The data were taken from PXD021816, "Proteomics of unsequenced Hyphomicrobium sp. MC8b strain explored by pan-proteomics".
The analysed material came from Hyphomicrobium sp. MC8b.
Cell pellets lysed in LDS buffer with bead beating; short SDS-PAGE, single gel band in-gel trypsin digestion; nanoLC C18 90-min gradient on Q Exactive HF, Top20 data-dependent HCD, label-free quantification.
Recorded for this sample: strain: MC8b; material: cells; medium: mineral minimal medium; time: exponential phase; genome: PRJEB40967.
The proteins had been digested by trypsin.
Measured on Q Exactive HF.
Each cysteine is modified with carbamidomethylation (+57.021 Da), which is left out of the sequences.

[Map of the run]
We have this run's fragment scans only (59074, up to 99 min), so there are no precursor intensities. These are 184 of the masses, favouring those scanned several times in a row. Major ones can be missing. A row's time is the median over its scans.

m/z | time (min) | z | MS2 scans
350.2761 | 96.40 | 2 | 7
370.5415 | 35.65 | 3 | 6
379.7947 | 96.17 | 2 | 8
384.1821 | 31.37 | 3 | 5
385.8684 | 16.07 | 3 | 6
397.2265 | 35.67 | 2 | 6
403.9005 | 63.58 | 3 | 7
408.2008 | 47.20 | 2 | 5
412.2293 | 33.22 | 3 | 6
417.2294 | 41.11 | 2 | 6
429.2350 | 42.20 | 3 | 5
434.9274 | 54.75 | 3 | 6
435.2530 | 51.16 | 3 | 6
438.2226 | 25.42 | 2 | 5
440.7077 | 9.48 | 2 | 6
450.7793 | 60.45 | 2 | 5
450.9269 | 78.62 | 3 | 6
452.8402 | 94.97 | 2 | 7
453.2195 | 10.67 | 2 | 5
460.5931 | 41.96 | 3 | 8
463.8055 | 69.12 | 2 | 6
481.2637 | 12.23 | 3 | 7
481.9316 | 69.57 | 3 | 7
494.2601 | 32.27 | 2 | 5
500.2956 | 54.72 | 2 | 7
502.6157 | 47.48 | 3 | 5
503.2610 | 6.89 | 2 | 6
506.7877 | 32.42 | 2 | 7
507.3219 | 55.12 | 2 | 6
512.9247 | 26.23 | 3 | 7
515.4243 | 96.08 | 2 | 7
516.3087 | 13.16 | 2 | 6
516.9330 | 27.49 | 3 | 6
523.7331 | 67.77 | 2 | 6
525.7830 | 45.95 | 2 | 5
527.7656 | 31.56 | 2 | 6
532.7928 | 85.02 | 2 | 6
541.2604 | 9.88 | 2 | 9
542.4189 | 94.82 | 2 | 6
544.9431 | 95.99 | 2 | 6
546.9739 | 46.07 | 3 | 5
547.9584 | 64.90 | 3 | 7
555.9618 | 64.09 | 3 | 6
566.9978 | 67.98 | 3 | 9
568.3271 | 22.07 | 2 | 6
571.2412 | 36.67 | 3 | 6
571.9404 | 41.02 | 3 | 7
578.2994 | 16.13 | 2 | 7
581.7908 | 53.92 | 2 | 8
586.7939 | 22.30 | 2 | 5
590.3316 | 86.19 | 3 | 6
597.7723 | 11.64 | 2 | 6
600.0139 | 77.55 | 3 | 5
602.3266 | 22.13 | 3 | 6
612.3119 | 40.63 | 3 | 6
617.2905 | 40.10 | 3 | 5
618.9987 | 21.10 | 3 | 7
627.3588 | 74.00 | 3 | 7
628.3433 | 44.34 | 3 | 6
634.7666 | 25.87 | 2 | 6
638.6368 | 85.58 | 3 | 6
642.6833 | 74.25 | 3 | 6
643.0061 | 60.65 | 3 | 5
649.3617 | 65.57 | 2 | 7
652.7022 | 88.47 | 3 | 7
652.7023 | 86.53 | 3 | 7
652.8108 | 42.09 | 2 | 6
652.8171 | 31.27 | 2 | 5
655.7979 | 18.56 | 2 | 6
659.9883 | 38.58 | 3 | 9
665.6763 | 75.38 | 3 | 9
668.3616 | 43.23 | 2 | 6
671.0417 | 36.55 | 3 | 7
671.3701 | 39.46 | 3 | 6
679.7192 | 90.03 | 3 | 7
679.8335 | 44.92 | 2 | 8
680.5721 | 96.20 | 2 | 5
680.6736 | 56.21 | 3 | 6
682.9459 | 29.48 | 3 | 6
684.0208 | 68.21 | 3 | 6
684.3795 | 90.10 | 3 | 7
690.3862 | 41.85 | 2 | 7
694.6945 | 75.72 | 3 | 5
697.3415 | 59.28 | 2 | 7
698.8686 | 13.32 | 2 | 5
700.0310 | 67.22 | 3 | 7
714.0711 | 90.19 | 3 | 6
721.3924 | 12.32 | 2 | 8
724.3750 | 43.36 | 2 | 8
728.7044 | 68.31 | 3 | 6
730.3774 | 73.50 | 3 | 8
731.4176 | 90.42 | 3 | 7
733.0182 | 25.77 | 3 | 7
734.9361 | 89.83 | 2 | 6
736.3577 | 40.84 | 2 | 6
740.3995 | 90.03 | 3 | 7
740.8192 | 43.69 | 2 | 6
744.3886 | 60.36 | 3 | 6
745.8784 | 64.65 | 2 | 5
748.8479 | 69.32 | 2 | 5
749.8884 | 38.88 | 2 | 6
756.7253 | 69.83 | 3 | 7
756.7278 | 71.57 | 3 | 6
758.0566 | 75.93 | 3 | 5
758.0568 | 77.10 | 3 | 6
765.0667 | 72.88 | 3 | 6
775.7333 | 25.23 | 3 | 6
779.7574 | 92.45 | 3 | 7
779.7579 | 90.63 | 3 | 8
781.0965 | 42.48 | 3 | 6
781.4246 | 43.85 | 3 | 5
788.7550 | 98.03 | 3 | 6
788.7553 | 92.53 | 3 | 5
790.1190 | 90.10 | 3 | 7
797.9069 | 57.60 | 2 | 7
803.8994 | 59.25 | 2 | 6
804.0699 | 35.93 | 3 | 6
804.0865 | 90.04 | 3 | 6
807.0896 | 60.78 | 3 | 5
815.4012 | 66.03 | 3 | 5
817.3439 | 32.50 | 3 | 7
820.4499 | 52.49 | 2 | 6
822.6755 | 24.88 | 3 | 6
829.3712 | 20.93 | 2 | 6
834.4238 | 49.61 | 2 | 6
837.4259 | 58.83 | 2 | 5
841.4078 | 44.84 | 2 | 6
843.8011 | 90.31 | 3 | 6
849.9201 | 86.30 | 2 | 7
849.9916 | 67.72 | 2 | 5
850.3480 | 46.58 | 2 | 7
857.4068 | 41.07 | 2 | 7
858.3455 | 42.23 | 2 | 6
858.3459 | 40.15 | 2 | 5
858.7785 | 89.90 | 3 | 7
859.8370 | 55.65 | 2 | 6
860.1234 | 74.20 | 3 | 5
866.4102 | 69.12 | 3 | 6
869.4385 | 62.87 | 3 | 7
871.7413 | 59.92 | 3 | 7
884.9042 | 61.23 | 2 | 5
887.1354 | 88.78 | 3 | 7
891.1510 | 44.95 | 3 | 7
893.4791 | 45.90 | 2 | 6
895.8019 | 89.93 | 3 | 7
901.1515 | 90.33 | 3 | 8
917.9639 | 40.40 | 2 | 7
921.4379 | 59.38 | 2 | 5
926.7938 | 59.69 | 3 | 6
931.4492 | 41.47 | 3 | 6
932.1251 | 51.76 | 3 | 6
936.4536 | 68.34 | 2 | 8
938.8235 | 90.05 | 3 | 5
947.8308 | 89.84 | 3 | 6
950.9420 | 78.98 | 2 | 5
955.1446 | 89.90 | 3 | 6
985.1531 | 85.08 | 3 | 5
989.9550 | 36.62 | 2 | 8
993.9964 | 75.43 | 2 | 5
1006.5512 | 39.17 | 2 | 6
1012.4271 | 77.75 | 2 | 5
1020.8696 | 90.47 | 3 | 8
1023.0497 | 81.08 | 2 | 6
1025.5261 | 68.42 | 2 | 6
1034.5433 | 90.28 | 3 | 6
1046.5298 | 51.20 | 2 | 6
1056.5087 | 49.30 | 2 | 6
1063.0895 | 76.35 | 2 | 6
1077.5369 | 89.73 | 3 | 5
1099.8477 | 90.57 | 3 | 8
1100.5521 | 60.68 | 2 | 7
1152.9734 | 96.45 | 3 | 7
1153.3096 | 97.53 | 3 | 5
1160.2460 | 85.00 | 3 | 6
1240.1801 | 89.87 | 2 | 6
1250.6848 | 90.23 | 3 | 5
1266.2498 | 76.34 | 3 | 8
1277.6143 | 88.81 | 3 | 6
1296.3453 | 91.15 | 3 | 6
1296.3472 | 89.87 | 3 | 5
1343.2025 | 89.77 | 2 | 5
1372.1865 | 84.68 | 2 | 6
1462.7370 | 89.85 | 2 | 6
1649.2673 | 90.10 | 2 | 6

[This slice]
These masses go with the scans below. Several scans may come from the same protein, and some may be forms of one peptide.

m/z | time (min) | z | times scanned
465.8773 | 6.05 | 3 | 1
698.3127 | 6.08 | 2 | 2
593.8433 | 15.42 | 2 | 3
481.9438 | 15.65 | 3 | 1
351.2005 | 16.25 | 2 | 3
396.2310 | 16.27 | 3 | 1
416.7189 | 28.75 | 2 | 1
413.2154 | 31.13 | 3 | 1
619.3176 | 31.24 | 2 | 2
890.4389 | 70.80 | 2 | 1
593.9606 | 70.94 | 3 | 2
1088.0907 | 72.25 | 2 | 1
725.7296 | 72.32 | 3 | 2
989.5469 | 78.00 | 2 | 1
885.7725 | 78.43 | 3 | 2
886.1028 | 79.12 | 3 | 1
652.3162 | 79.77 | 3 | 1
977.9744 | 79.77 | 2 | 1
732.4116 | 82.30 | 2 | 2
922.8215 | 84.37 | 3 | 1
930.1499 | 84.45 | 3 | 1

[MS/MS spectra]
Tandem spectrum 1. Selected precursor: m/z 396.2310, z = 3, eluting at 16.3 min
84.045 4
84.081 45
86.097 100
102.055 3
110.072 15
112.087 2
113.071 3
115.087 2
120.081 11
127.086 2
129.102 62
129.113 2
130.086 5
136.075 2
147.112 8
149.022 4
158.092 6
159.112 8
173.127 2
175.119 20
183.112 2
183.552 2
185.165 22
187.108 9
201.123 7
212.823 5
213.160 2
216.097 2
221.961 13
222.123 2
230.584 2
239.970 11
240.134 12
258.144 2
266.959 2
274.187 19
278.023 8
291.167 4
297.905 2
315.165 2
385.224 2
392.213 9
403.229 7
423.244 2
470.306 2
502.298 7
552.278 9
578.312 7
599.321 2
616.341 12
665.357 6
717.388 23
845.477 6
Sequences that fit:
1. IVEKTNVEVR	99%
Assigned peaks:
84.045 4 imm. E-H2O
84.081 45 imm. K-NH3
86.097 100 imm. L/I
102.055 3 imm. E
110.072 15 ?
112.087 2 imm. R-NH3
113.071 3 ?
115.087 2 ?
120.081 11 ?
127.086 2 ?
129.102 62 ?
129.113 2 imm. R
130.086 5 ?
136.075 2 ?
147.112 8 ?
149.022 4 ?
158.092 6 y1-NH3+
159.112 8 ?
173.127 2 ?
175.119 20 y1+
183.112 2 ?
183.552 2 ?
185.165 22 a2+
187.108 9 ?
201.123 7 ?
212.823 5 ?
213.160 2 b2+
216.097 2 int TN
221.961 13 ?
222.123 2 ?
230.584 2 ?
239.970 11 ?
240.134 12 int EK-H2O
258.144 2 int EK
266.959 2 ?
274.187 19 y2+
278.023 8 ?
291.167 4 ?
297.905 2 ?
315.165 2 int TNV
385.224 2 ?
392.213 9 ?
403.229 7 y3+
423.244 2 y7++
470.306 2 ?
502.298 7 y4+
552.278 9 ?
578.312 7 ?
599.321 2 y5-NH3+
616.341 12 y5+
665.357 6 ?
717.388 23 y6+
845.477 6 y7+

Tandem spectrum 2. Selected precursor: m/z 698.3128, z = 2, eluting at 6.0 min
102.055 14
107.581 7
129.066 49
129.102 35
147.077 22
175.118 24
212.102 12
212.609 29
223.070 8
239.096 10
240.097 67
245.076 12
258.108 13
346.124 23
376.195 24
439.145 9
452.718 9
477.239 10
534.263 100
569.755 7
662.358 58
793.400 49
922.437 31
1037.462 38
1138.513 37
Sequences that fit:
1. EQTDEMKGTSNR	99%
Assigned peaks:
102.055 14 a1+
107.581 7 ?
129.066 49 ?
129.102 35 ?
147.077 22 ?
175.118 24 y1+
212.102 12 ?
212.609 29 ?
223.070 8 ?
239.096 10 ?
240.097 67 b2-H2O+
245.076 12 int DE
258.108 13 b2+
346.124 23 int TDE
376.195 24 y3+
439.145 9 ?
452.718 9 y8-H2O++
477.239 10 y4+
534.263 100 y5+
569.755 7 y10++
662.358 58 y6+
793.400 49 y7+
922.437 31 y8+
1037.462 38 y9+
1138.513 37 y10+

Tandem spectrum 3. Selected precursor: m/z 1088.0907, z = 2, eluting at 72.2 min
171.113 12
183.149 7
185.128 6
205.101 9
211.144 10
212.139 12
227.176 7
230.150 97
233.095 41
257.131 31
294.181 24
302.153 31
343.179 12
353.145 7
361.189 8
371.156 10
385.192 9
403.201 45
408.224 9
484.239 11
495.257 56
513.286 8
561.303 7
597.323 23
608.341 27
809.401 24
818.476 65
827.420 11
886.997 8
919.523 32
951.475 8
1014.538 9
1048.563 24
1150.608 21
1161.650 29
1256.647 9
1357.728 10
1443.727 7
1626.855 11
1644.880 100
Sequences that fit:
1. GLMTKPSGEIIETPIISNFK	99%
Assigned peaks:
171.113 12 b2+
183.149 7 int PI-CO
185.128 6 ?
205.101 9 int MT-CO
211.144 10 int PI
212.139 12 int TK-H2O
227.176 7 int II
230.150 97 int TK
233.095 41 int MT
257.131 31 ?
294.181 24 y2+
302.153 31 b3+
343.179 12 int MTK-H2O
353.145 7 ?
361.189 8 int MTK
371.156 10 int PSGE
385.192 9 b4-H2O+
403.201 45 b4+
408.224 9 y3+
484.239 11 int PSGEI
495.257 56 y4+
513.286 8 b5-H2O+
561.303 7 ?
597.323 23 int PSGEII
608.341 27 y5+
809.401 24 ?
818.476 65 y7+
827.420 11 ?
886.997 8 y16++
919.523 32 y8+
951.475 8 ?
1014.538 9 b10+
1048.563 24 y9+
1150.608 21 ?
1161.650 29 y10+
1256.647 9 b12+
1357.728 10 ?
1443.727 7 ?
1626.855 11 y15-H2O+
1644.880 100 y15+

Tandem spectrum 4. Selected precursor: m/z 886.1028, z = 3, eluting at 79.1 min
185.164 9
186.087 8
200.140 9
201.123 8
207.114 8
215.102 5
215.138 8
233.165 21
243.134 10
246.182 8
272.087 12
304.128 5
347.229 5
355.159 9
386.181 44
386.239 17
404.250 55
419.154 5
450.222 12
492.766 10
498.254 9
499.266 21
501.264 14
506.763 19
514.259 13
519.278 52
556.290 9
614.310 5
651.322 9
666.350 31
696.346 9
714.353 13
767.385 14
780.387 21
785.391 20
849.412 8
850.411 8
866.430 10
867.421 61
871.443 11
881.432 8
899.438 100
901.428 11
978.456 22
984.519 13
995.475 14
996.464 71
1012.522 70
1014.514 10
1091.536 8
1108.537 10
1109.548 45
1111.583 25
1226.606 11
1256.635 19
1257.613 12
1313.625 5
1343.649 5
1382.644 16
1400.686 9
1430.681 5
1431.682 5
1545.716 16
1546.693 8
Sequences that fit:
1. TFHIGGTANLVDSSFIESNFN[Deamidated]GTVK	99%
Assigned peaks:
185.164 9 ?
186.087 8 int AN
200.140 9 ?
201.123 8 int TV
207.114 8 ?
215.102 5 int VD
215.138 8 int IE-CO
233.165 21 ?
243.134 10 int IE
246.182 8 y2+
272.087 12 ?
304.128 5 ?
347.229 5 y3+
355.159 9 ?
386.181 44 b3+
386.239 17 y4-H2O+
404.250 55 y4+
419.154 5 ?
450.222 12 b9++
492.766 10 ?
498.254 9 b10-NH3++
499.266 21 b4+
501.264 14 y5-H2O+
506.763 19 b10++
514.259 13 ?
519.278 52 y5+
556.290 9 b5+
614.310 5 ?
651.322 9 ?
666.350 31 y6+
696.346 9 b7-H2O+
714.353 13 b7+
767.385 14 b8-H2O+
780.387 21 y7+
785.391 20 b8+
849.412 8 y8-H2O+
850.411 8 y8-H2O+ M+1
866.430 10 ?
867.421 61 y8+
871.443 11 a9+
881.432 8 b9-H2O+
899.438 100 b9+
901.428 11 ?
978.456 22 y9-H2O+
984.519 13 ?
995.475 14 ?
996.464 71 y9+
1012.522 70 b10+
1014.514 10 ?
1091.536 8 y10-H2O+
1108.537 10 ?
1109.548 45 y10+
1111.583 25 b11+
1226.606 11 b12+
1256.635 19 y11+
1257.613 12 ?
1313.625 5 ?
1343.649 5 y12+
1382.644 16 ?
1400.686 9 b14+
1430.681 5 y13+
1431.682 5 y13+ M+1
1545.716 16 y14+
1546.693 8 ?

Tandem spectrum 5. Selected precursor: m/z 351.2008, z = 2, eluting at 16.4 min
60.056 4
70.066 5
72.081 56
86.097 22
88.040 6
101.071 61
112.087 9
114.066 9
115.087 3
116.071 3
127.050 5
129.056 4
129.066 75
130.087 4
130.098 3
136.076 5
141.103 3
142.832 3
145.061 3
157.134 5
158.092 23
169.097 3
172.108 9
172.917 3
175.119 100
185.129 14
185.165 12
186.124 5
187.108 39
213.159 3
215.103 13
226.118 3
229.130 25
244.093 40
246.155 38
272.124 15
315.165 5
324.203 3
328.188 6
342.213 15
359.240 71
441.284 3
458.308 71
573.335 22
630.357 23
Sequences that fit:
1. AGDVLAR	99%
Assigned peaks:
60.056 4 ?
70.066 5 ?
72.081 56 imm. V
86.097 22 imm. L/I
88.040 6 imm. D
101.071 61 a2+
112.087 9 imm. R-NH3
114.066 9 ?
115.087 3 ?
116.071 3 ?
127.050 5 ?
129.056 4 ?
129.066 75 b2+
130.087 4 ?
130.098 3 ?
136.076 5 ?
141.103 3 ?
142.832 3 ?
145.061 3 ?
157.134 5 int LA-CO
158.092 23 y1-NH3+
169.097 3 ?
172.108 9 ?
172.917 3 ?
175.119 100 y1+
185.129 14 int LA
185.165 12 int VL-CO
186.124 5 ?
187.108 39 int DV-CO
213.159 3 int VL
215.103 13 int DV
226.118 3 ?
229.130 25 y2-NH3+
244.093 40 b3+
246.155 38 y2+
272.124 15 int GDV
315.165 5 ?
324.203 3 ?
328.188 6 int DVL
342.213 15 y3-NH3+
359.240 71 y3+
441.284 3 y4-NH3+
458.308 71 y4+
573.335 22 y5+
630.357 23 y6+

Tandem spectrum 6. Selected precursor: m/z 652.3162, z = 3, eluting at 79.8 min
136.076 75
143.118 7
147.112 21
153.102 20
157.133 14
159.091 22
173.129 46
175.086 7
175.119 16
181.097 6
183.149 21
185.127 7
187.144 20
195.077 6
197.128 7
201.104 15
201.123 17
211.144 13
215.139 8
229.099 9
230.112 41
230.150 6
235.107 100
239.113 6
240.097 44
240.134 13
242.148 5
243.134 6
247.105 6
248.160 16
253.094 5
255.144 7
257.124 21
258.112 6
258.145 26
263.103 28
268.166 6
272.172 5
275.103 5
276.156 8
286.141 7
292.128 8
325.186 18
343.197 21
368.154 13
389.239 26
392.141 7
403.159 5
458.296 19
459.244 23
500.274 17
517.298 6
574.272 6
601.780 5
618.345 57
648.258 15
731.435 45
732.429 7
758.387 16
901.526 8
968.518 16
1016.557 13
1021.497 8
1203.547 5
Sequences that fit:
1. DFEQQYQDGLITQLEK	99%
Assigned peaks:
136.076 75 imm. Y
143.118 7 ?
147.112 21 y1+
153.102 20 ?
157.133 14 ?
159.091 22 ?
173.129 46 ?
175.086 7 ?
175.119 16 ?
181.097 6 ?
183.149 21 ?
185.127 7 ?
187.144 20 int IT-CO
195.077 6 ?
197.128 7 int IT-H2O
201.104 15 ?
201.123 17 ?
211.144 13 ?
215.139 8 int IT
229.099 9 ?
230.112 41 int TQ
230.150 6 ?
235.107 100 a2+
239.113 6 ?
240.097 44 ?
240.134 13 ?
242.148 5 int QL
243.134 6 int LE
247.105 6 ?
248.160 16 ?
253.094 5 ?
255.144 7 ?
257.124 21 int QQ
258.112 6 ?
258.145 26 y2-H2O+
263.103 28 b2+
268.166 6 ?
272.172 5 ?
275.103 5 ?
276.156 8 y2+
286.141 7 int DGL
292.128 8 int QY
325.186 18 int ITQ-H2O
343.197 21 int ITQ
368.154 13 ?
389.239 26 y3+
392.141 7 b3+
403.159 5 ?
458.296 19 ?
459.244 23 ?
500.274 17 y4-NH3+
517.298 6 y4+
574.272 6 ?
601.780 5 ?
618.345 57 y5+
648.258 15 b5+
731.435 45 y6+
732.429 7 ?
758.387 16 ?
901.526 8 y8+
968.518 16 ?
1016.557 13 y9+
1021.497 8 ?
1203.547 5 ?

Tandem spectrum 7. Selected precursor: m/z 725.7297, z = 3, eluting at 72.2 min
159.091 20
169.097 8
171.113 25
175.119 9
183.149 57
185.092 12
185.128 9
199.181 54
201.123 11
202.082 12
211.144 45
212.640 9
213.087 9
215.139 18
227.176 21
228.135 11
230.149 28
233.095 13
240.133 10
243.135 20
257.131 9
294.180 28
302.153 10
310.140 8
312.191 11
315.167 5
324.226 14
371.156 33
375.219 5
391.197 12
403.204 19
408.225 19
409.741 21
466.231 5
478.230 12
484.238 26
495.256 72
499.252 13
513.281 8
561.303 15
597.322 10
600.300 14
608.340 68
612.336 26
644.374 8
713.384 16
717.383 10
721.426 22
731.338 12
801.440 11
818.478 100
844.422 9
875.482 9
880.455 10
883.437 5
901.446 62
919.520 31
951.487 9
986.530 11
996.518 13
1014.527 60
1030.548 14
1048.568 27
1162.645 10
The same neutral mass as scan 3, in a different charge state and at about the same time. The peaks in common include scan 3's b10+, y2+, y3+, y4+, y5+, y7+, y8+ and y9+.
Sequences that fit:
1. GLMTKPSGEIIETPIISNFK	99%
Assigned peaks:
159.091 20 ?
169.097 8 ?
171.113 25 b2+
175.119 9 ?
183.149 57 int PI-CO
185.092 12 int PS
185.128 9 ?
199.181 54 int II-CO
201.123 11 int IS
202.082 12 int SN
211.144 45 int PI
212.640 9 ?
213.087 9 ?
215.139 18 int EI-CO
227.176 21 int II
228.135 11 ?
230.149 28 int TK
233.095 13 int MT
240.133 10 ?
243.135 20 int EI
257.131 9 ?
294.180 28 y2+
302.153 10 b3+
310.140 8 ?
312.191 11 int TPI
315.167 5 int ISN
324.226 14 int PII
371.156 33 int PSGE
375.219 5 ?
391.197 12 y3-NH3+
403.204 19 b4+
408.225 19 y3+
409.741 21 y7++
466.231 5 ?
478.230 12 y4-NH3+
484.238 26 int PSGEI
495.256 72 y4+
499.252 13 b10-NH3++
513.281 8 b5-H2O+
561.303 15 ?
597.322 10 int PSGEII
600.300 14 ?
608.340 68 y5+
612.336 26 ?
644.374 8 ?
713.384 16 ?
717.383 10 ?
721.426 22 y6+
731.338 12 ?
801.440 11 ?
818.478 100 y7+
844.422 9 ?
875.482 9 b17-H2O++
880.455 10 ?
883.437 5 b9-H2O+
901.446 62 b9+
919.520 31 y8+
951.487 9 ?
986.530 11 a10+
996.518 13 b10-H2O+
1014.527 60 b10+
1030.548 14 y9-H2O+
1048.568 27 y9+
1162.645 10 ?

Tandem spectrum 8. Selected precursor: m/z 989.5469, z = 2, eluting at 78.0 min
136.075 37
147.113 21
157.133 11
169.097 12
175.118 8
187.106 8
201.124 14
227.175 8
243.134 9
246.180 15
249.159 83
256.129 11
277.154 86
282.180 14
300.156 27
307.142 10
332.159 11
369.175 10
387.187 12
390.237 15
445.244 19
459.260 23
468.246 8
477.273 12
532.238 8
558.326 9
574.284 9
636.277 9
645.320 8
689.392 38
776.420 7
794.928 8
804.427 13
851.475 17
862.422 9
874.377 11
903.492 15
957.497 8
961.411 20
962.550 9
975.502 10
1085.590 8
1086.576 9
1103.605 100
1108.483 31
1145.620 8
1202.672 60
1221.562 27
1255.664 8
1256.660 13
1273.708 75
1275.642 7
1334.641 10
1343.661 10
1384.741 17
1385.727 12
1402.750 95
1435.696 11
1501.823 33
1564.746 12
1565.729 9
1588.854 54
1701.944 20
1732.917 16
Sequences that fit:
1. YLLSVEAVLSVDRGTEVK	99%
Assigned peaks:
136.075 37 imm. Y
147.113 21 y1+
157.133 11 ?
169.097 12 int SV-H2O
175.118 8 ?
187.106 8 int SV
201.124 14 int LS
227.175 8 int LL
243.134 9 ?
246.180 15 y2+
249.159 83 a2+
256.129 11 ?
277.154 86 b2+
282.180 14 ?
300.156 27 int VEA
307.142 10 ?
332.159 11 ?
369.175 10 ?
387.187 12 int SVEA
390.237 15 b3+
445.244 19 ?
459.260 23 b4-H2O+
468.246 8 ?
477.273 12 b4+
532.238 8 ?
558.326 9 b5-H2O+
574.284 9 ?
636.277 9 ?
645.320 8 ?
689.392 38 y6+
776.420 7 b7+
794.928 8 y15++
804.427 13 y7+
851.475 17 y16++
862.422 9 ?
874.377 11 ?
903.492 15 y8+
957.497 8 ?
961.411 20 ?
962.550 9 ?
975.502 10 ?
1085.590 8 y10-H2O+
1086.576 9 y10-NH3+
1103.605 100 y10+
1108.483 31 ?
1145.620 8 ?
1202.672 60 y11+
1221.562 27 ?
1255.664 8 ?
1256.660 13 ?
1273.708 75 y12+
1275.642 7 ?
1334.641 10 ?
1343.661 10 ?
1384.741 17 y13-H2O+
1385.727 12 y13-NH3+
1402.750 95 y13+
1435.696 11 ?
1501.823 33 y14+
1564.746 12 ?
1565.729 9 ?
1588.854 54 y15+
1701.944 20 y16+
1732.917 16 b16+

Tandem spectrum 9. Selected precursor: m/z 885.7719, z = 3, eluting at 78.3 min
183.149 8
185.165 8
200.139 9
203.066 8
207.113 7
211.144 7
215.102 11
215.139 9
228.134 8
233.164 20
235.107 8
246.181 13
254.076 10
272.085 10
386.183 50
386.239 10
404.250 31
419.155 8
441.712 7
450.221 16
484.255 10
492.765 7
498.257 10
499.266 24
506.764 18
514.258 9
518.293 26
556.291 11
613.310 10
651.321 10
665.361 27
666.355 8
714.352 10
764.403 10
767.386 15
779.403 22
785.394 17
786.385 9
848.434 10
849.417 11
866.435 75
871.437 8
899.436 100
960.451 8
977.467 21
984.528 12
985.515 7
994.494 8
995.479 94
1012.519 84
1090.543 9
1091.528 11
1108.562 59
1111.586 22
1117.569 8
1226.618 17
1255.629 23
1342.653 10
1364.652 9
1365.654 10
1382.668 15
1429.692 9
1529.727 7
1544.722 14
Relative to scan 4, the neutral mass is about 0.99 Da lighter. The peaks in common include that scan's b9+, b9++, b10+, b10++, b11+, b12+, y2+ and y4+. Moved by the same mass: that scan's y5+ to 518.293, y6+ to 665.361, y7+ to 779.403, y8+ to 866.435, y9+ to 995.479.
Sequences that fit:
1. TFHIGGTANLVDSSFIESNFNGTVK	99%
Assigned peaks:
183.149 8 ?
185.165 8 ?
200.139 9 int NL-CO
203.066 8 int DS
207.113 7 int SF-CO
211.144 7 ?
215.102 11 int VD
215.139 9 ?
228.134 8 int NL
233.164 20 ?
235.107 8 int SF
246.181 13 y2+
254.076 10 ?
272.085 10 ?
386.183 50 b3+
386.239 10 y4-H2O+
404.250 31 y4+
419.155 8 ?
441.712 7 b9-NH3++
450.221 16 b9++
484.255 10 ?
492.765 7 ?
498.257 10 ?
499.266 24 b4+
506.764 18 b10++
514.258 9 ?
518.293 26 y5+
556.291 11 b5+
613.310 10 b6+
651.321 10 ?
665.361 27 y6+
666.355 8 ?
714.352 10 b7+
764.403 10 ?
767.386 15 b8-H2O+
779.403 22 y7+
785.394 17 b8+
786.385 9 ?
848.434 10 ?
849.417 11 y8-NH3+
866.435 75 y8+
871.437 8 a9+
899.436 100 b9+
960.451 8 ?
977.467 21 y9-H2O+
984.528 12 a10+
985.515 7 ?
994.494 8 ?
995.479 94 y9+
1012.519 84 b10+
1090.543 9 y10-H2O+
1091.528 11 y10-NH3+
1108.562 59 y10+
1111.586 22 b11+
1117.569 8 ?
1226.618 17 b12+
1255.629 23 y11+
1342.653 10 y12+
1364.652 9 ?
1365.654 10 ?
1382.668 15 b14-H2O+
1429.692 9 y13+
1529.727 7 b15-H2O+
1544.722 14 y14+

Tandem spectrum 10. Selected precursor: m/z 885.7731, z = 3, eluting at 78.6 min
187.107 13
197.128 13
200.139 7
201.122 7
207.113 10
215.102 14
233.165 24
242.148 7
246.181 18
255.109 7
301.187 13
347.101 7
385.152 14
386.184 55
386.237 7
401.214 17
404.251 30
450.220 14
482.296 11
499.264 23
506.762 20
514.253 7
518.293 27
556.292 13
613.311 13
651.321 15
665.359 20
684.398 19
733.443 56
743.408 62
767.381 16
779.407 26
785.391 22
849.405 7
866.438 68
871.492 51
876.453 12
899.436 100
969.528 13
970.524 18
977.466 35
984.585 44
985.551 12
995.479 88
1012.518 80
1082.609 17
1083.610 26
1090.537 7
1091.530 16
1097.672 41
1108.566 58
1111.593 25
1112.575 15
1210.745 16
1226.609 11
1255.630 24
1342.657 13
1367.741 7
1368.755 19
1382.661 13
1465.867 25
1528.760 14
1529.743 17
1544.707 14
The same precursor as scan 9 and at about the same time. Shared peaks include scan 9's y6+, y7+, y8+, y9+, y10+, y11+, y12+ and y14+.
Sequences that fit:
1. TFHIGGTANLVDSSFIESNFNGTVK	99%
Assigned peaks:
187.107 13 int VD-CO
197.128 13 ?
200.139 7 ?
201.122 7 int TV
207.113 10 ?
215.102 14 int VD
233.165 24 ?
242.148 7 ?
246.181 18 y2+
255.109 7 ?
301.187 13 ?
347.101 7 ?
385.152 14 ?
386.184 55 b3+
386.237 7 y4-H2O+
401.214 17 ?
404.251 30 y4+
450.220 14 b9++
482.296 11 ?
499.264 23 b4+
506.762 20 b10++
514.253 7 ?
518.293 27 y5+
556.292 13 b5+
613.311 13 b6+
651.321 15 ?
665.359 20 y6+
684.398 19 ?
733.443 56 ?
743.408 62 ?
767.381 16 b8-H2O+
779.407 26 y7+
785.391 22 b8+
849.405 7 y8-NH3+
866.438 68 y8+
871.492 51 ?
876.453 12 ?
899.436 100 b9+
969.528 13 ?
970.524 18 ?
977.466 35 y9-H2O+
984.585 44 ?
985.551 12 ?
995.479 88 y9+
1012.518 80 b10+
1082.609 17 ?
1083.610 26 ?
1090.537 7 y10-H2O+
1091.530 16 y10-NH3+
1097.672 41 ?
1108.566 58 y10+
1111.593 25 b11+
1112.575 15 ?
1210.745 16 ?
1226.609 11 b12+
1255.630 24 y11+
1342.657 13 y12+
1367.741 7 ?
1368.755 19 ?
1382.661 13 b14-H2O+
1465.867 25 ?
1528.760 14 ?
1529.743 17 b15-H2O+
1544.707 14 y14+

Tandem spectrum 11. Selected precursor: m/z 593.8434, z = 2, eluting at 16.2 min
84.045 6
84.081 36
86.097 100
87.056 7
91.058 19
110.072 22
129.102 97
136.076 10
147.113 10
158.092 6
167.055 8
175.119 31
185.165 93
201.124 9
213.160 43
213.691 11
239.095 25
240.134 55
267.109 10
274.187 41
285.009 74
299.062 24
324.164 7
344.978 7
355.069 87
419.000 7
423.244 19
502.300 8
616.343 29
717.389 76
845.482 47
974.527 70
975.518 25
The same neutral mass as scan 1, at another charge and at about the same time. The peaks in common include scan 1's b2+, y1+, y2+, y4+, y5+, y6+, y7+ and y7++.
Sequences that fit:
1. IVEKTNVEVR	99%
Assigned peaks:
84.045 6 imm. E-H2O
84.081 36 imm. K-NH3
86.097 100 imm. L/I
87.056 7 imm. N
91.058 19 ?
110.072 22 ?
129.102 97 ?
136.076 10 ?
147.113 10 ?
158.092 6 y1-NH3+
167.055 8 ?
175.119 31 y1+
185.165 93 a2+
201.124 9 ?
213.160 43 b2+
213.691 11 ?
239.095 25 ?
240.134 55 ?
267.109 10 ?
274.187 41 y2+
285.009 74 ?
299.062 24 ?
324.164 7 ?
344.978 7 ?
355.069 87 ?
419.000 7 ?
423.244 19 y7++
502.300 8 y4+
616.343 29 y5+
717.389 76 y6+
845.482 47 y7+
974.527 70 y8+
975.518 25 ?

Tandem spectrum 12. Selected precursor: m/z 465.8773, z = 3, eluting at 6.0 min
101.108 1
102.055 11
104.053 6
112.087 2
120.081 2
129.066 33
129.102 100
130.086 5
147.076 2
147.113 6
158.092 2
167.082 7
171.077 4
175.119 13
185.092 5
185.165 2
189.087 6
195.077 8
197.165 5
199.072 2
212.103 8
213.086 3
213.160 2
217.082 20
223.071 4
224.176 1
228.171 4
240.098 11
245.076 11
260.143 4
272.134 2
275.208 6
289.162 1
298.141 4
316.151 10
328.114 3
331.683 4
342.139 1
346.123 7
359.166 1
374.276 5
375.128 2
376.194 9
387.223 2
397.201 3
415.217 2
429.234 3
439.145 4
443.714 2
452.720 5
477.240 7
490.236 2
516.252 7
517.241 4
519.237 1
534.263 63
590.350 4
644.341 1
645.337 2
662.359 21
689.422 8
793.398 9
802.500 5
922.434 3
Same neutral mass as scan 2, at another charge and at about the same time. Recurring here: that scan's y1+, y3+, y4+, y5+, y6+, y7+ and y8+.
Sequences that fit:
1. EQTDEMKGTSNR	99%
Assigned peaks:
101.108 1 imm. K
102.055 11 a1+
104.053 6 imm. M
112.087 2 imm. R-NH3
120.081 2 ?
129.066 33 ?
129.102 100 ?
130.086 5 ?
147.076 2 ?
147.113 6 ?
158.092 2 y1-NH3+
167.082 7 ?
171.077 4 ?
175.119 13 y1+
185.092 5 ?
185.165 2 ?
189.087 6 ?
195.077 8 ?
197.165 5 ?
199.072 2 ?
212.103 8 ?
213.086 3 ?
213.160 2 ?
217.082 20 ?
223.071 4 ?
224.176 1 ?
228.171 4 ?
240.098 11 b2-H2O+
245.076 11 ?
260.143 4 ?
272.134 2 y2-NH3+
275.208 6 ?
289.162 1 y2+
298.141 4 ?
316.151 10 ?
328.114 3 int TDE-H2O
331.683 4 y6++
342.139 1 ?
346.123 7 int TDE
359.166 1 y3-NH3+
374.276 5 ?
375.128 2 ?
376.194 9 y3+
387.223 2 ?
397.201 3 y7++
415.217 2 ?
429.234 3 ?
439.145 4 ?
443.714 2 ?
452.720 5 y8-H2O++
477.240 7 y4+
490.236 2 ?
516.252 7 y5-H2O+
517.241 4 y5-NH3+
519.237 1 y9++
534.263 63 y5+
590.350 4 ?
644.341 1 y6-H2O+
645.337 2 y6-NH3+
662.359 21 y6+
689.422 8 ?
793.398 9 y7+
802.500 5 ?
922.434 3 y8+

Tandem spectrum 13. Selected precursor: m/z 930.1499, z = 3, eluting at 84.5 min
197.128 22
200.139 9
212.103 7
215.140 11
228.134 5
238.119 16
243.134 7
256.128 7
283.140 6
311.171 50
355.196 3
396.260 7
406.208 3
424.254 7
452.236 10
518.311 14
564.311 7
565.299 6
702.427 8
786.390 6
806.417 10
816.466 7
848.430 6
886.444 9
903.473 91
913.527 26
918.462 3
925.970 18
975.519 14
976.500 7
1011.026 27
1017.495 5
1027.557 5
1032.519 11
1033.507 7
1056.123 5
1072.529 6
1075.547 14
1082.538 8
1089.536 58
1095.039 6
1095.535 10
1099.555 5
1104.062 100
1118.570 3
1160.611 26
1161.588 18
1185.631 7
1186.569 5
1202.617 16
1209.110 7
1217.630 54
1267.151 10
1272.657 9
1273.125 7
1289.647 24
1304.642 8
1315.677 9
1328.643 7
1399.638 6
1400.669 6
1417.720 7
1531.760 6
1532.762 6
Sequences that fit: no peptide assigned

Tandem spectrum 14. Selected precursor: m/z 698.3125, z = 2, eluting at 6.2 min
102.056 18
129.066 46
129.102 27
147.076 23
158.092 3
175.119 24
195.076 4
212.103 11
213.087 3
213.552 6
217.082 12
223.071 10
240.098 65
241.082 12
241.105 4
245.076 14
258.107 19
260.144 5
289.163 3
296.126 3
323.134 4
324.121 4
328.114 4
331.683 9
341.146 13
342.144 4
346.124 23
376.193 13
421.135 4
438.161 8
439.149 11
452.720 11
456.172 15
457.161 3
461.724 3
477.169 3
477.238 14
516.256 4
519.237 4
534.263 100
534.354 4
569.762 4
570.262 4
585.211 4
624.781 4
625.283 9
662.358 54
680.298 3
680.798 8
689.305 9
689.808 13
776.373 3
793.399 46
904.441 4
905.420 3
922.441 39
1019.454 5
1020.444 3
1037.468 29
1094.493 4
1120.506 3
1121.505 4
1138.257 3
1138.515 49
The same neutral mass as scan 12, at another charge and at about the same time. Recurring here: scan 12's y3+, y4+, y5+, y6+, y6++, y7+, y8+ and y9++.
Sequences that fit:
1. EQTDEMKGTSNR	99%
Assigned peaks:
102.056 18 a1+
129.066 46 ?
129.102 27 ?
147.076 23 ?
158.092 3 y1-NH3+
175.119 24 y1+
195.076 4 ?
212.103 11 ?
213.087 3 ?
213.552 6 ?
217.082 12 int TD
223.071 10 ?
240.098 65 b2-H2O+
241.082 12 b2-NH3+
241.105 4 ?
245.076 14 int DE
258.107 19 b2+
260.144 5 int MK
289.163 3 y2+
296.126 3 ?
323.134 4 ?
324.121 4 ?
328.114 4 int TDE-H2O
331.683 9 y6++
341.146 13 b3-H2O+
342.144 4 ?
346.124 23 int TDE
376.193 13 y3+
421.135 4 ?
438.161 8 ?
439.149 11 ?
452.720 11 y8-H2O++
456.172 15 b4-H2O+
457.161 3 b4-NH3+
461.724 3 y8++
477.169 3 ?
477.238 14 y4+
516.256 4 y5-H2O+
519.237 4 y9++
534.263 100 y5+
534.354 4 ?
569.762 4 y10++
570.262 4 y10++ M+1
585.211 4 b5-H2O+
624.781 4 y11-H2O++
625.283 9 y11-NH3++
662.358 54 y6+
680.298 3 ?
680.798 8 ?
689.305 9 precursor-H2O++
689.808 13 precursor-H2O++ M+1
776.373 3 y7-NH3+
793.399 46 y7+
904.441 4 ?
905.420 3 y8-NH3+
922.441 39 y8+
1019.454 5 y9-H2O+
1020.444 3 ?
1037.468 29 y9+
1094.493 4 ?
1120.506 3 y10-H2O+
1121.505 4 y10-H2O+ M+1
1138.257 3 ?
1138.515 49 y10+

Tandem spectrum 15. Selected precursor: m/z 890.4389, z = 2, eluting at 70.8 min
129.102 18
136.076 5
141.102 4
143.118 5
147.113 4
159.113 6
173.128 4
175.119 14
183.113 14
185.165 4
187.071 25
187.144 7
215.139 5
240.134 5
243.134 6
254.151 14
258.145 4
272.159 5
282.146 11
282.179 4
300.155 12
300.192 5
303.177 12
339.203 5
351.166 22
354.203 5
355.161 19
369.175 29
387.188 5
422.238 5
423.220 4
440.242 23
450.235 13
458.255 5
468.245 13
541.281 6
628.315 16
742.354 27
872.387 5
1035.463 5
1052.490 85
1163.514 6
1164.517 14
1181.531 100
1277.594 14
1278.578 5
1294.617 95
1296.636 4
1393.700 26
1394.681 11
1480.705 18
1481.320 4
Sequences that fit:
1. EGLSVLEYFNSTHGAR	99%
Assigned peaks:
129.102 18 ?
136.076 5 imm. Y
141.102 4 ?
143.118 5 ?
147.113 4 ?
159.113 6 ?
173.128 4 ?
175.119 14 y1+
183.113 14 ?
185.165 4 ?
187.071 25 b2+
187.144 7 ?
215.139 5 int LE-CO
240.134 5 int GLS-H2O
243.134 6 int LE
254.151 14 ?
258.145 4 int GLS
272.159 5 a3+
282.146 11 b3-H2O+
282.179 4 int LSV-H2O
300.155 12 b3+
300.192 5 int LSV
303.177 12 y3+
339.203 5 ?
351.166 22 ?
354.203 5 ?
355.161 19 ?
369.175 29 b4-H2O+
387.188 5 b4+
422.238 5 ?
423.220 4 ?
440.242 23 ?
450.235 13 ?
458.255 5 ?
468.245 13 b5-H2O+
541.281 6 y5+
628.315 16 y6+
742.354 27 y7+
872.387 5 ?
1035.463 5 y9-NH3+
1052.490 85 y9+
1163.514 6 y10-H2O+
1164.517 14 y10-NH3+
1181.531 100 y10+
1277.594 14 y11-NH3+
1278.578 5 ?
1294.617 95 y11+
1296.636 4 ?
1393.700 26 y12+
1394.681 11 ?
1480.705 18 y13+
1481.320 4 ?

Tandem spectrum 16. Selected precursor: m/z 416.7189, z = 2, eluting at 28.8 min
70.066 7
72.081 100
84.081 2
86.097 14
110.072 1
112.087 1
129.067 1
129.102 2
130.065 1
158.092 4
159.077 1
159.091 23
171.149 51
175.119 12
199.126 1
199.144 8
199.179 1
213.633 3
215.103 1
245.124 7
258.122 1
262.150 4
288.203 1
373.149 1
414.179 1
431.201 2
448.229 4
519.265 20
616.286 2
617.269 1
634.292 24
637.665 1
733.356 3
Sequences that fit:
1. VVDAWSR	99%
Assigned peaks:
70.066 7 ?
72.081 100 imm. V
84.081 2 ?
86.097 14 ?
110.072 1 ?
112.087 1 imm. R-NH3
129.067 1 ?
129.102 2 ?
130.065 1 ?
158.092 4 y1-NH3+
159.077 1 ?
159.091 23 imm. W
171.149 51 a2+
175.119 12 y1+
199.126 1 ?
199.144 8 b2+
199.179 1 ?
213.633 3 ?
215.103 1 int VD
245.124 7 y2-NH3+
258.122 1 int AW
262.150 4 y2+
288.203 1 ?
373.149 1 int DAW
414.179 1 ?
431.201 2 y3-NH3+
448.229 4 y3+
519.265 20 y4+
616.286 2 y5-H2O+
617.269 1 y5-NH3+
634.292 24 y5+
637.665 1 ?
733.356 3 y6+

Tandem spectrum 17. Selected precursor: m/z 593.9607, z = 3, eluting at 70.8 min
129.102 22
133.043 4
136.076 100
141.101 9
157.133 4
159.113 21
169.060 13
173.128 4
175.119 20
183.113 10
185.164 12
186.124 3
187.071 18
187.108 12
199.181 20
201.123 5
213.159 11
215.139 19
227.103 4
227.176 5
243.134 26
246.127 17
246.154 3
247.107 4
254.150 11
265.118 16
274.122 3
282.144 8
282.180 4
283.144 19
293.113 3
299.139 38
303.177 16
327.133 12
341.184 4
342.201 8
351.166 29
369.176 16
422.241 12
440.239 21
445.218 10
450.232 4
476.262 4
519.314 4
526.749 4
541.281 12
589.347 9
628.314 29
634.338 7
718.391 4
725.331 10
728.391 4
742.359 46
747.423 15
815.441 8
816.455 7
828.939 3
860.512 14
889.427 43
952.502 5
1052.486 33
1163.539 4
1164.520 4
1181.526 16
The same neutral mass as scan 15, in a different charge state and at about the same time. Recurring here: scan 15's b2+, y1+, y3+, y5+, y6+, y7+, y9+ and y10+.
Sequences that fit:
1. EGLSVLEYFNSTHGAR	99%
Assigned peaks:
129.102 22 ?
133.043 4 ?
136.076 100 imm. Y
141.101 9 ?
157.133 4 ?
159.113 21 int SV-CO
169.060 13 b2-H2O+
173.128 4 int LS-CO
175.119 20 y1+
183.113 10 int LS-H2O
185.164 12 int VL-CO
186.124 3 ?
187.071 18 b2+
187.108 12 int SV
199.181 20 ?
201.123 5 int LS
213.159 11 int VL
215.139 19 int LE-CO
227.103 4 ?
227.176 5 ?
243.134 26 int LE
246.127 17 ?
246.154 3 y2+
247.107 4 ?
254.150 11 ?
265.118 16 int EY-CO
274.122 3 ?
282.144 8 b3-H2O+
282.180 4 ?
283.144 19 ?
293.113 3 int EY
299.139 38 ?
303.177 16 y3+
327.133 12 ?
341.184 4 ?
342.201 8 int VLE
351.166 29 ?
369.176 16 b4-H2O+
422.241 12 ?
440.239 21 y4+
445.218 10 y8++
450.232 4 ?
476.262 4 ?
519.314 4 ?
526.749 4 y9++
541.281 12 y5+
589.347 9 ?
628.314 29 y6+
634.338 7 ?
718.391 4 ?
725.331 10 y7-NH3+
728.391 4 b7+
742.359 46 y7+
747.423 15 ?
815.441 8 ?
816.455 7 ?
828.939 3 ?
860.512 14 ?
889.427 43 y8+
952.502 5 ?
1052.486 33 y9+
1163.539 4 y10-H2O+
1164.520 4 y10-NH3+
1181.526 16 y10+

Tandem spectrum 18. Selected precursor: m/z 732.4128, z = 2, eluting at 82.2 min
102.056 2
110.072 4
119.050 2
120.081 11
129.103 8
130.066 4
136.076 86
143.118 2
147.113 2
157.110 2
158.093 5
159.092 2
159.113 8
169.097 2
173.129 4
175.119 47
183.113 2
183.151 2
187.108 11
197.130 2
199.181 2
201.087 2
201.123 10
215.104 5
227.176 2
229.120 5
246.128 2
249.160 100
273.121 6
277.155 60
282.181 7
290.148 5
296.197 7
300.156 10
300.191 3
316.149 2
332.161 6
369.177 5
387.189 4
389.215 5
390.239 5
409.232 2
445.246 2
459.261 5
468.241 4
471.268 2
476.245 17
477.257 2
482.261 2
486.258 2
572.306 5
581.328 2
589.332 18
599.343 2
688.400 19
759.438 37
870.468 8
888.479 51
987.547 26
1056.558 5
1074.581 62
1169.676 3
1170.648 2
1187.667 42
Against scan 8, this peptide measures about 514.27 Da lighter. Shared peaks include that scan's b2+ and b3+. Shifted by that mass: scan 8's y6+ to 175.119 (y1+ here), y8+ to 389.215 (y3+ here), y10+ to 589.332 (y5+ here), y11+ to 688.400 (y6+ here), y12+ to 759.438 (y7+ here).
Sequences that fit:
1. YLLSVEAVLSVDR	99%
Assigned peaks:
102.056 2 imm. E
110.072 4 ?
119.050 2 ?
120.081 11 ?
129.103 8 ?
130.066 4 ?
136.076 86 imm. Y
143.118 2 ?
147.113 2 ?
157.110 2 y1-H2O+
158.093 5 y1-NH3+
159.092 2 ?
159.113 8 int SV-CO
169.097 2 int SV-H2O
173.129 4 int LS-CO
175.119 47 y1+
183.113 2 int LS-H2O
183.151 2 ?
187.108 11 int SV
197.130 2 ?
199.181 2 int LL-CO
201.087 2 int EA
201.123 10 int LS
215.104 5 int VD
227.176 2 int LL
229.120 5 int VE
246.128 2 ?
249.160 100 a2+
273.121 6 y2-NH3+
277.155 60 b2+
282.181 7 int LSV-H2O
290.148 5 y2+
296.197 7 ?
300.156 10 int VEA
300.191 3 int LSV
316.149 2 int SVE
332.161 6 ?
369.177 5 ?
387.189 4 int SVEA
389.215 5 y3+
390.239 5 b3+
409.232 2 ?
445.246 2 ?
459.261 5 b4-H2O+
468.241 4 ?
471.268 2 ?
476.245 17 y4+
477.257 2 ?
482.261 2 ?
486.258 2 ?
572.306 5 y5-NH3+
581.328 2 ?
589.332 18 y5+
599.343 2 ?
688.400 19 y6+
759.438 37 y7+
870.468 8 y8-H2O+
888.479 51 y8+
987.547 26 y9+
1056.558 5 ?
1074.581 62 y10+
1169.676 3 ?
1170.648 2 y11-NH3+
1187.667 42 y11+

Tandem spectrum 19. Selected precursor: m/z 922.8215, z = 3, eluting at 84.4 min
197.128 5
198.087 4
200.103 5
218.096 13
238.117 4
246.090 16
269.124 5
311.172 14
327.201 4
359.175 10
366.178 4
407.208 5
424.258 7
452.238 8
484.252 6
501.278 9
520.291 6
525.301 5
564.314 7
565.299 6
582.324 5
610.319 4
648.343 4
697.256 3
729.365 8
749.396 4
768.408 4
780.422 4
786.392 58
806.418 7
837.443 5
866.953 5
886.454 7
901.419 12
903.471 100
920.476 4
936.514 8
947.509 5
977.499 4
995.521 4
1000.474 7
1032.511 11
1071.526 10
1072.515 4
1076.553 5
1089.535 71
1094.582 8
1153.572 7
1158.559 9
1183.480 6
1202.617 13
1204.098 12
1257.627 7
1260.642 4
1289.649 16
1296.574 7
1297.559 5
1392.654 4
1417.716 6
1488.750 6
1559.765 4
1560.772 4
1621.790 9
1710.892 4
Sequences that fit:
1. GTPVNIGEAVGVIAAQSIGEPGTQLTMR	99%
Assigned peaks:
197.128 5 int PV
198.087 4 ?
200.103 5 int AQ
218.096 13 ?
238.117 4 b3-H2O+
246.090 16 ?
269.124 5 ?
311.172 14 int PVN
327.201 4 int VNI
359.175 10 ?
366.178 4 ?
407.208 5 y3+
424.258 7 int PVNI
452.238 8 y8++
484.252 6 ?
501.278 9 ?
520.291 6 y4+
525.301 5 ?
564.314 7 b6-H2O+
565.299 6 b6-NH3+
582.324 5 b6+
610.319 4 int PVNIGE
648.343 4 y5+
697.256 3 ?
729.365 8 ?
749.396 4 y6+
768.408 4 ?
780.422 4 ?
786.392 58 ?
806.418 7 y7+
837.443 5 ?
866.953 5 ?
886.454 7 ?
901.419 12 ?
903.471 100 y8+
920.476 4 b10-H2O+
936.514 8 ?
947.509 5 ?
977.499 4 b11-H2O+
995.521 4 b11+
1000.474 7 ?
1032.511 11 y9+
1071.526 10 y10-H2O+
1072.515 4 y10-NH3+
1076.553 5 ?
1089.535 71 y10+
1094.582 8 b12+
1153.572 7 ?
1158.559 9 ?
1183.480 6 ?
1202.617 13 y11+
1204.098 12 ?
1257.627 7 ?
1260.642 4 ?
1289.649 16 y12+
1296.574 7 ?
1297.559 5 ?
1392.654 4 ?
1417.716 6 y13+
1488.750 6 y14+
1559.765 4 ?
1560.772 4 ?
1621.790 9 ?
1710.892 4 ?

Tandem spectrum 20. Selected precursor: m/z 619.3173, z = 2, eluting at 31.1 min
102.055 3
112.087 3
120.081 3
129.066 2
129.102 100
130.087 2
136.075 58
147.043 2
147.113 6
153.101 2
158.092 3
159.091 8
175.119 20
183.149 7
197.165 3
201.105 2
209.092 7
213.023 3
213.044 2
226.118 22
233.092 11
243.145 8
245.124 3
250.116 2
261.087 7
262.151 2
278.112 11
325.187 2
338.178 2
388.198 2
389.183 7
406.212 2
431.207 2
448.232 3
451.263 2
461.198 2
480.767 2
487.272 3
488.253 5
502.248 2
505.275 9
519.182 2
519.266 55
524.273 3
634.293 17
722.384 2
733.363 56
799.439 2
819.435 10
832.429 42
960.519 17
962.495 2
Compared with scan 16, this peptide measures about 405.20 Da heavier. Recurring here: scan 16's y1+, y2+, y3+, y4+, y5+ and y6+.
Sequences that fit:
1. YNKVVDAWSR	99%
Assigned peaks:
102.055 3 ?
112.087 3 imm. R-NH3
120.081 3 ?
129.066 2 ?
129.102 100 ?
130.087 2 ?
136.075 58 imm. Y
147.043 2 ?
147.113 6 ?
153.101 2 ?
158.092 3 y1-NH3+
159.091 8 imm. W
175.119 20 y1+
183.149 7 ?
197.165 3 ?
201.105 2 ?
209.092 7 ?
213.023 3 ?
213.044 2 ?
226.118 22 ?
233.092 11 ?
243.145 8 int NK
245.124 3 y2-NH3+
250.116 2 a2+
261.087 7 b2-NH3+
262.151 2 y2+
278.112 11 b2+
325.187 2 ?
338.178 2 ?
388.198 2 b3-H2O+
389.183 7 b3-NH3+
406.212 2 b3+
431.207 2 y3-NH3+
448.232 3 y3+
451.263 2 ?
461.198 2 ?
480.767 2 y8++
487.272 3 ?
488.253 5 b4-NH3+
502.248 2 ?
505.275 9 b4+
519.182 2 ?
519.266 55 y4+
524.273 3 ?
634.293 17 y5+
722.384 2 ?
733.363 56 y6+
799.439 2 ?
819.435 10 ?
832.429 42 y7+
960.519 17 y8+
962.495 2 ?

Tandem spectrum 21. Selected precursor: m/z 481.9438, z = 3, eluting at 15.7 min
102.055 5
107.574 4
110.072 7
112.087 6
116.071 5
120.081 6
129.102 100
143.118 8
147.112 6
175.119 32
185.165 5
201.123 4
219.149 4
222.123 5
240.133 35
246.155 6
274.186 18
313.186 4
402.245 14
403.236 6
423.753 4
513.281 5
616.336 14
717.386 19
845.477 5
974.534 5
Compared with scan 11, the neutral mass is about 257.14 Da heavier. Recurring here: that scan's y1+, y2+, y5+, y6+, y7+ and y8+.
Sequences that fit:
1. EKIVEKTNVEVR	98%
Assigned peaks:
102.055 5 a1+
107.574 4 ?
110.072 7 ?
112.087 6 imm. R-NH3
116.071 5 ?
120.081 6 ?
129.102 100 ?
143.118 8 ?
147.112 6 ?
175.119 32 y1+
185.165 5 ?
201.123 4 ?
219.149 4 ?
222.123 5 ?
240.133 35 b2-H2O+
246.155 6 ?
274.186 18 y2+
313.186 4 ?
402.245 14 ?
403.236 6 y3+
423.753 4 ?
513.281 5 ?
616.336 14 y5+
717.386 19 y6+
845.477 5 y7+
974.534 5 y8+

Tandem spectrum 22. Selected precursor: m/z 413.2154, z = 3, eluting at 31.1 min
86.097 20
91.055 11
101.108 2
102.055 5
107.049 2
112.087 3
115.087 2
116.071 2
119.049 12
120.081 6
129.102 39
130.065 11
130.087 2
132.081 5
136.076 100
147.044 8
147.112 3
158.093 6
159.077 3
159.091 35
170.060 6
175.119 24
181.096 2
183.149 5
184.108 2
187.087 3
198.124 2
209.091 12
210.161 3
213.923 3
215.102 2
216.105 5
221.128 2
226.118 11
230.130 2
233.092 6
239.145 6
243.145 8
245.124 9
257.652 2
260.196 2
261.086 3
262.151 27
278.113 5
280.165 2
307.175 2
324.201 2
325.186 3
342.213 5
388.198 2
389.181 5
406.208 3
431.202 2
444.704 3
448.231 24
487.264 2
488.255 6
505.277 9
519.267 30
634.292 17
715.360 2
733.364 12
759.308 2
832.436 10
The same neutral mass as scan 20, at another charge and at about the same time. Recurring here: that scan's b4+, y1+, y2+, y3+, y4+, y5+, y6+ and y7+.
Sequences that fit:
1. YNKVVDAWSR	99%
Assigned peaks:
86.097 20 ?
91.055 11 ?
101.108 2 imm. K
102.055 5 ?
107.049 2 ?
112.087 3 imm. R-NH3
115.087 2 ?
116.071 2 ?
119.049 12 ?
120.081 6 ?
129.102 39 ?
130.065 11 ?
130.087 2 ?
132.081 5 ?
136.076 100 imm. Y
147.044 8 ?
147.112 3 ?
158.093 6 y1-NH3+
159.077 3 ?
159.091 35 imm. W
170.060 6 ?
175.119 24 y1+
181.096 2 ?
183.149 5 ?
184.108 2 ?
187.087 3 ?
198.124 2 ?
209.091 12 ?
210.161 3 ?
213.923 3 ?
215.102 2 int VD
216.105 5 y3-NH3++
221.128 2 ?
226.118 11 ?
230.130 2 ?
233.092 6 ?
239.145 6 ?
243.145 8 int NK
245.124 9 y2-NH3+
257.652 2 ?
260.196 2 ?
261.086 3 b2-NH3+
262.151 27 y2+
278.113 5 b2+
280.165 2 ?
307.175 2 ?
324.201 2 ?
325.186 3 ?
342.213 5 int NKV
388.198 2 b3-H2O+
389.181 5 b3-NH3+
406.208 3 b3+
431.202 2 y3-NH3+
444.704 3 ?
448.231 24 y3+
487.264 2 b4-H2O+
488.255 6 b4-NH3+
505.277 9 b4+
519.267 30 y4+
634.292 17 y5+
715.360 2 ?
733.364 12 y6+
759.308 2 ?
832.436 10 y7+

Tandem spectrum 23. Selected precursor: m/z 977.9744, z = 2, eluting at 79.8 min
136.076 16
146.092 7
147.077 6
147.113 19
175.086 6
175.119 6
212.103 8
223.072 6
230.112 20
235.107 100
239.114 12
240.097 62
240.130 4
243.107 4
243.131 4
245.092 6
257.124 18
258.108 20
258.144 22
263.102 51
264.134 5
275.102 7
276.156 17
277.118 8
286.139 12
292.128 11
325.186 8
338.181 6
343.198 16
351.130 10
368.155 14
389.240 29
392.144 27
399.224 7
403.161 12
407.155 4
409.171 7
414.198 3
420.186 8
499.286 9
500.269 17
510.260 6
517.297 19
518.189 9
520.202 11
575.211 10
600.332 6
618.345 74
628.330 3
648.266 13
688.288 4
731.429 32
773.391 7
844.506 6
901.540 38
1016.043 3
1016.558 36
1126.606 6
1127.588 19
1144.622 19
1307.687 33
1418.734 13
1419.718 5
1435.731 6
Same neutral mass as scan 6, in a different charge state and at about the same time. The peaks in common include scan 6's y1+, y2+, y3+, y4+, y5+, y6+, y8+ and y9+.
Sequences that fit:
1. DFEQQYQDGLITQLEK	99%
Assigned peaks:
136.076 16 imm. Y
146.092 7 ?
147.077 6 ?
147.113 19 y1+
175.086 6 ?
175.119 6 ?
212.103 8 int TQ-H2O
223.072 6 ?
230.112 20 int TQ
235.107 100 a2+
239.114 12 ?
240.097 62 int EQ-H2O
240.130 4 ?
243.107 4 ?
243.131 4 ?
245.092 6 b2-H2O+
257.124 18 int QQ
258.108 20 int EQ
258.144 22 y2-H2O+
263.102 51 b2+
264.134 5 int QY-CO
275.102 7 ?
276.156 17 y2+
277.118 8 int FE
286.139 12 int DGL
292.128 11 int QY
325.186 8 int ITQ-H2O
338.181 6 ?
343.198 16 int ITQ
351.130 10 ?
368.155 14 ?
389.240 29 y3+
392.144 27 b3+
399.224 7 int DGLI
403.161 12 ?
407.155 4 int YQD
409.171 7 ?
414.198 3 int QDGL
420.186 8 int QQY
499.286 9 y4-H2O+
500.269 17 y4-NH3+
510.260 6 ?
517.297 19 y4+
518.189 9 ?
520.202 11 b4+
575.211 10 ?
600.332 6 y5-H2O+
618.345 74 y5+
628.330 3 ?
648.266 13 b5+
688.288 4 ?
731.429 32 y6+
773.391 7 y13-H2O++
844.506 6 y7+
901.540 38 y8+
1016.043 3 ?
1016.558 36 y9+
1126.606 6 y10-H2O+
1127.588 19 y10-NH3+
1144.622 19 y10+
1307.687 33 y11+
1418.734 13 y12-NH3+
1419.718 5 ?
1435.731 6 y12+

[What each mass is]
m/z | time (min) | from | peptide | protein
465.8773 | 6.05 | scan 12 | EQTDEMKGTSNR | rpoC
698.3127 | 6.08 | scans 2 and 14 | EQTDEMKGTSNR | rpoC
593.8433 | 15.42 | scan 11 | IVEKTNVEVR | rpoC
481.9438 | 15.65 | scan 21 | EKIVEKTNVEVR | rpoC
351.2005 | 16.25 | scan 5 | AGDVLAR | rpoC
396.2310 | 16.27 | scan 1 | IVEKTNVEVR | rpoC
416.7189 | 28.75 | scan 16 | VVDAWSR | rpoC
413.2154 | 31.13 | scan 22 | YNKVVDAWSR | rpoC
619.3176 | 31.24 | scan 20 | YNKVVDAWSR | rpoC
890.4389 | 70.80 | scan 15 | EGLSVLEYFNSTHGAR | rpoC
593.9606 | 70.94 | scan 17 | EGLSVLEYFNSTHGAR | rpoC
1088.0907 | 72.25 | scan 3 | GLMTKPSGEIIETPIISNFK | rpoC
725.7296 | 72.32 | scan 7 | GLMTKPSGEIIETPIISNFK | rpoC
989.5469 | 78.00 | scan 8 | YLLSVEAVLSVDRGTEVK | rpoC
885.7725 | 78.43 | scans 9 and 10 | TFHIGGTANLVDSSFIESNFNGTVK | rpoC
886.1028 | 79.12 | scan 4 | TFHIGGTANLVDSSFIESNFN[Deamidated]GTVK | rpoC
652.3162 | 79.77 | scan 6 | DFEQQYQDGLITQLEK | rpoC
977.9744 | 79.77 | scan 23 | DFEQQYQDGLITQLEK | rpoC
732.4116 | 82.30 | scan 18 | YLLSVEAVLSVDR | rpoC
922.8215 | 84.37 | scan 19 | GTPVNIGEAVGVIAAQSIGEPGTQLTMR | rpoC
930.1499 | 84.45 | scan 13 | unlabelled | -

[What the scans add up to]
- Scans 1, 2, 3, 4, 5, 6, 7, 8, 9, 10, 11, 12, 14, 15, 16, 17, 18, 19, 20, 21, 22 and 23: 13 peptides of DNA-directed RNA polymerase subunit beta' (rpoC, A0A1I7ND08, Hyphomicrobium facile). These scans cover residues 650-687, 741-776, 902-954, 1043-1054 and 1092-1116 of its 1406 residues.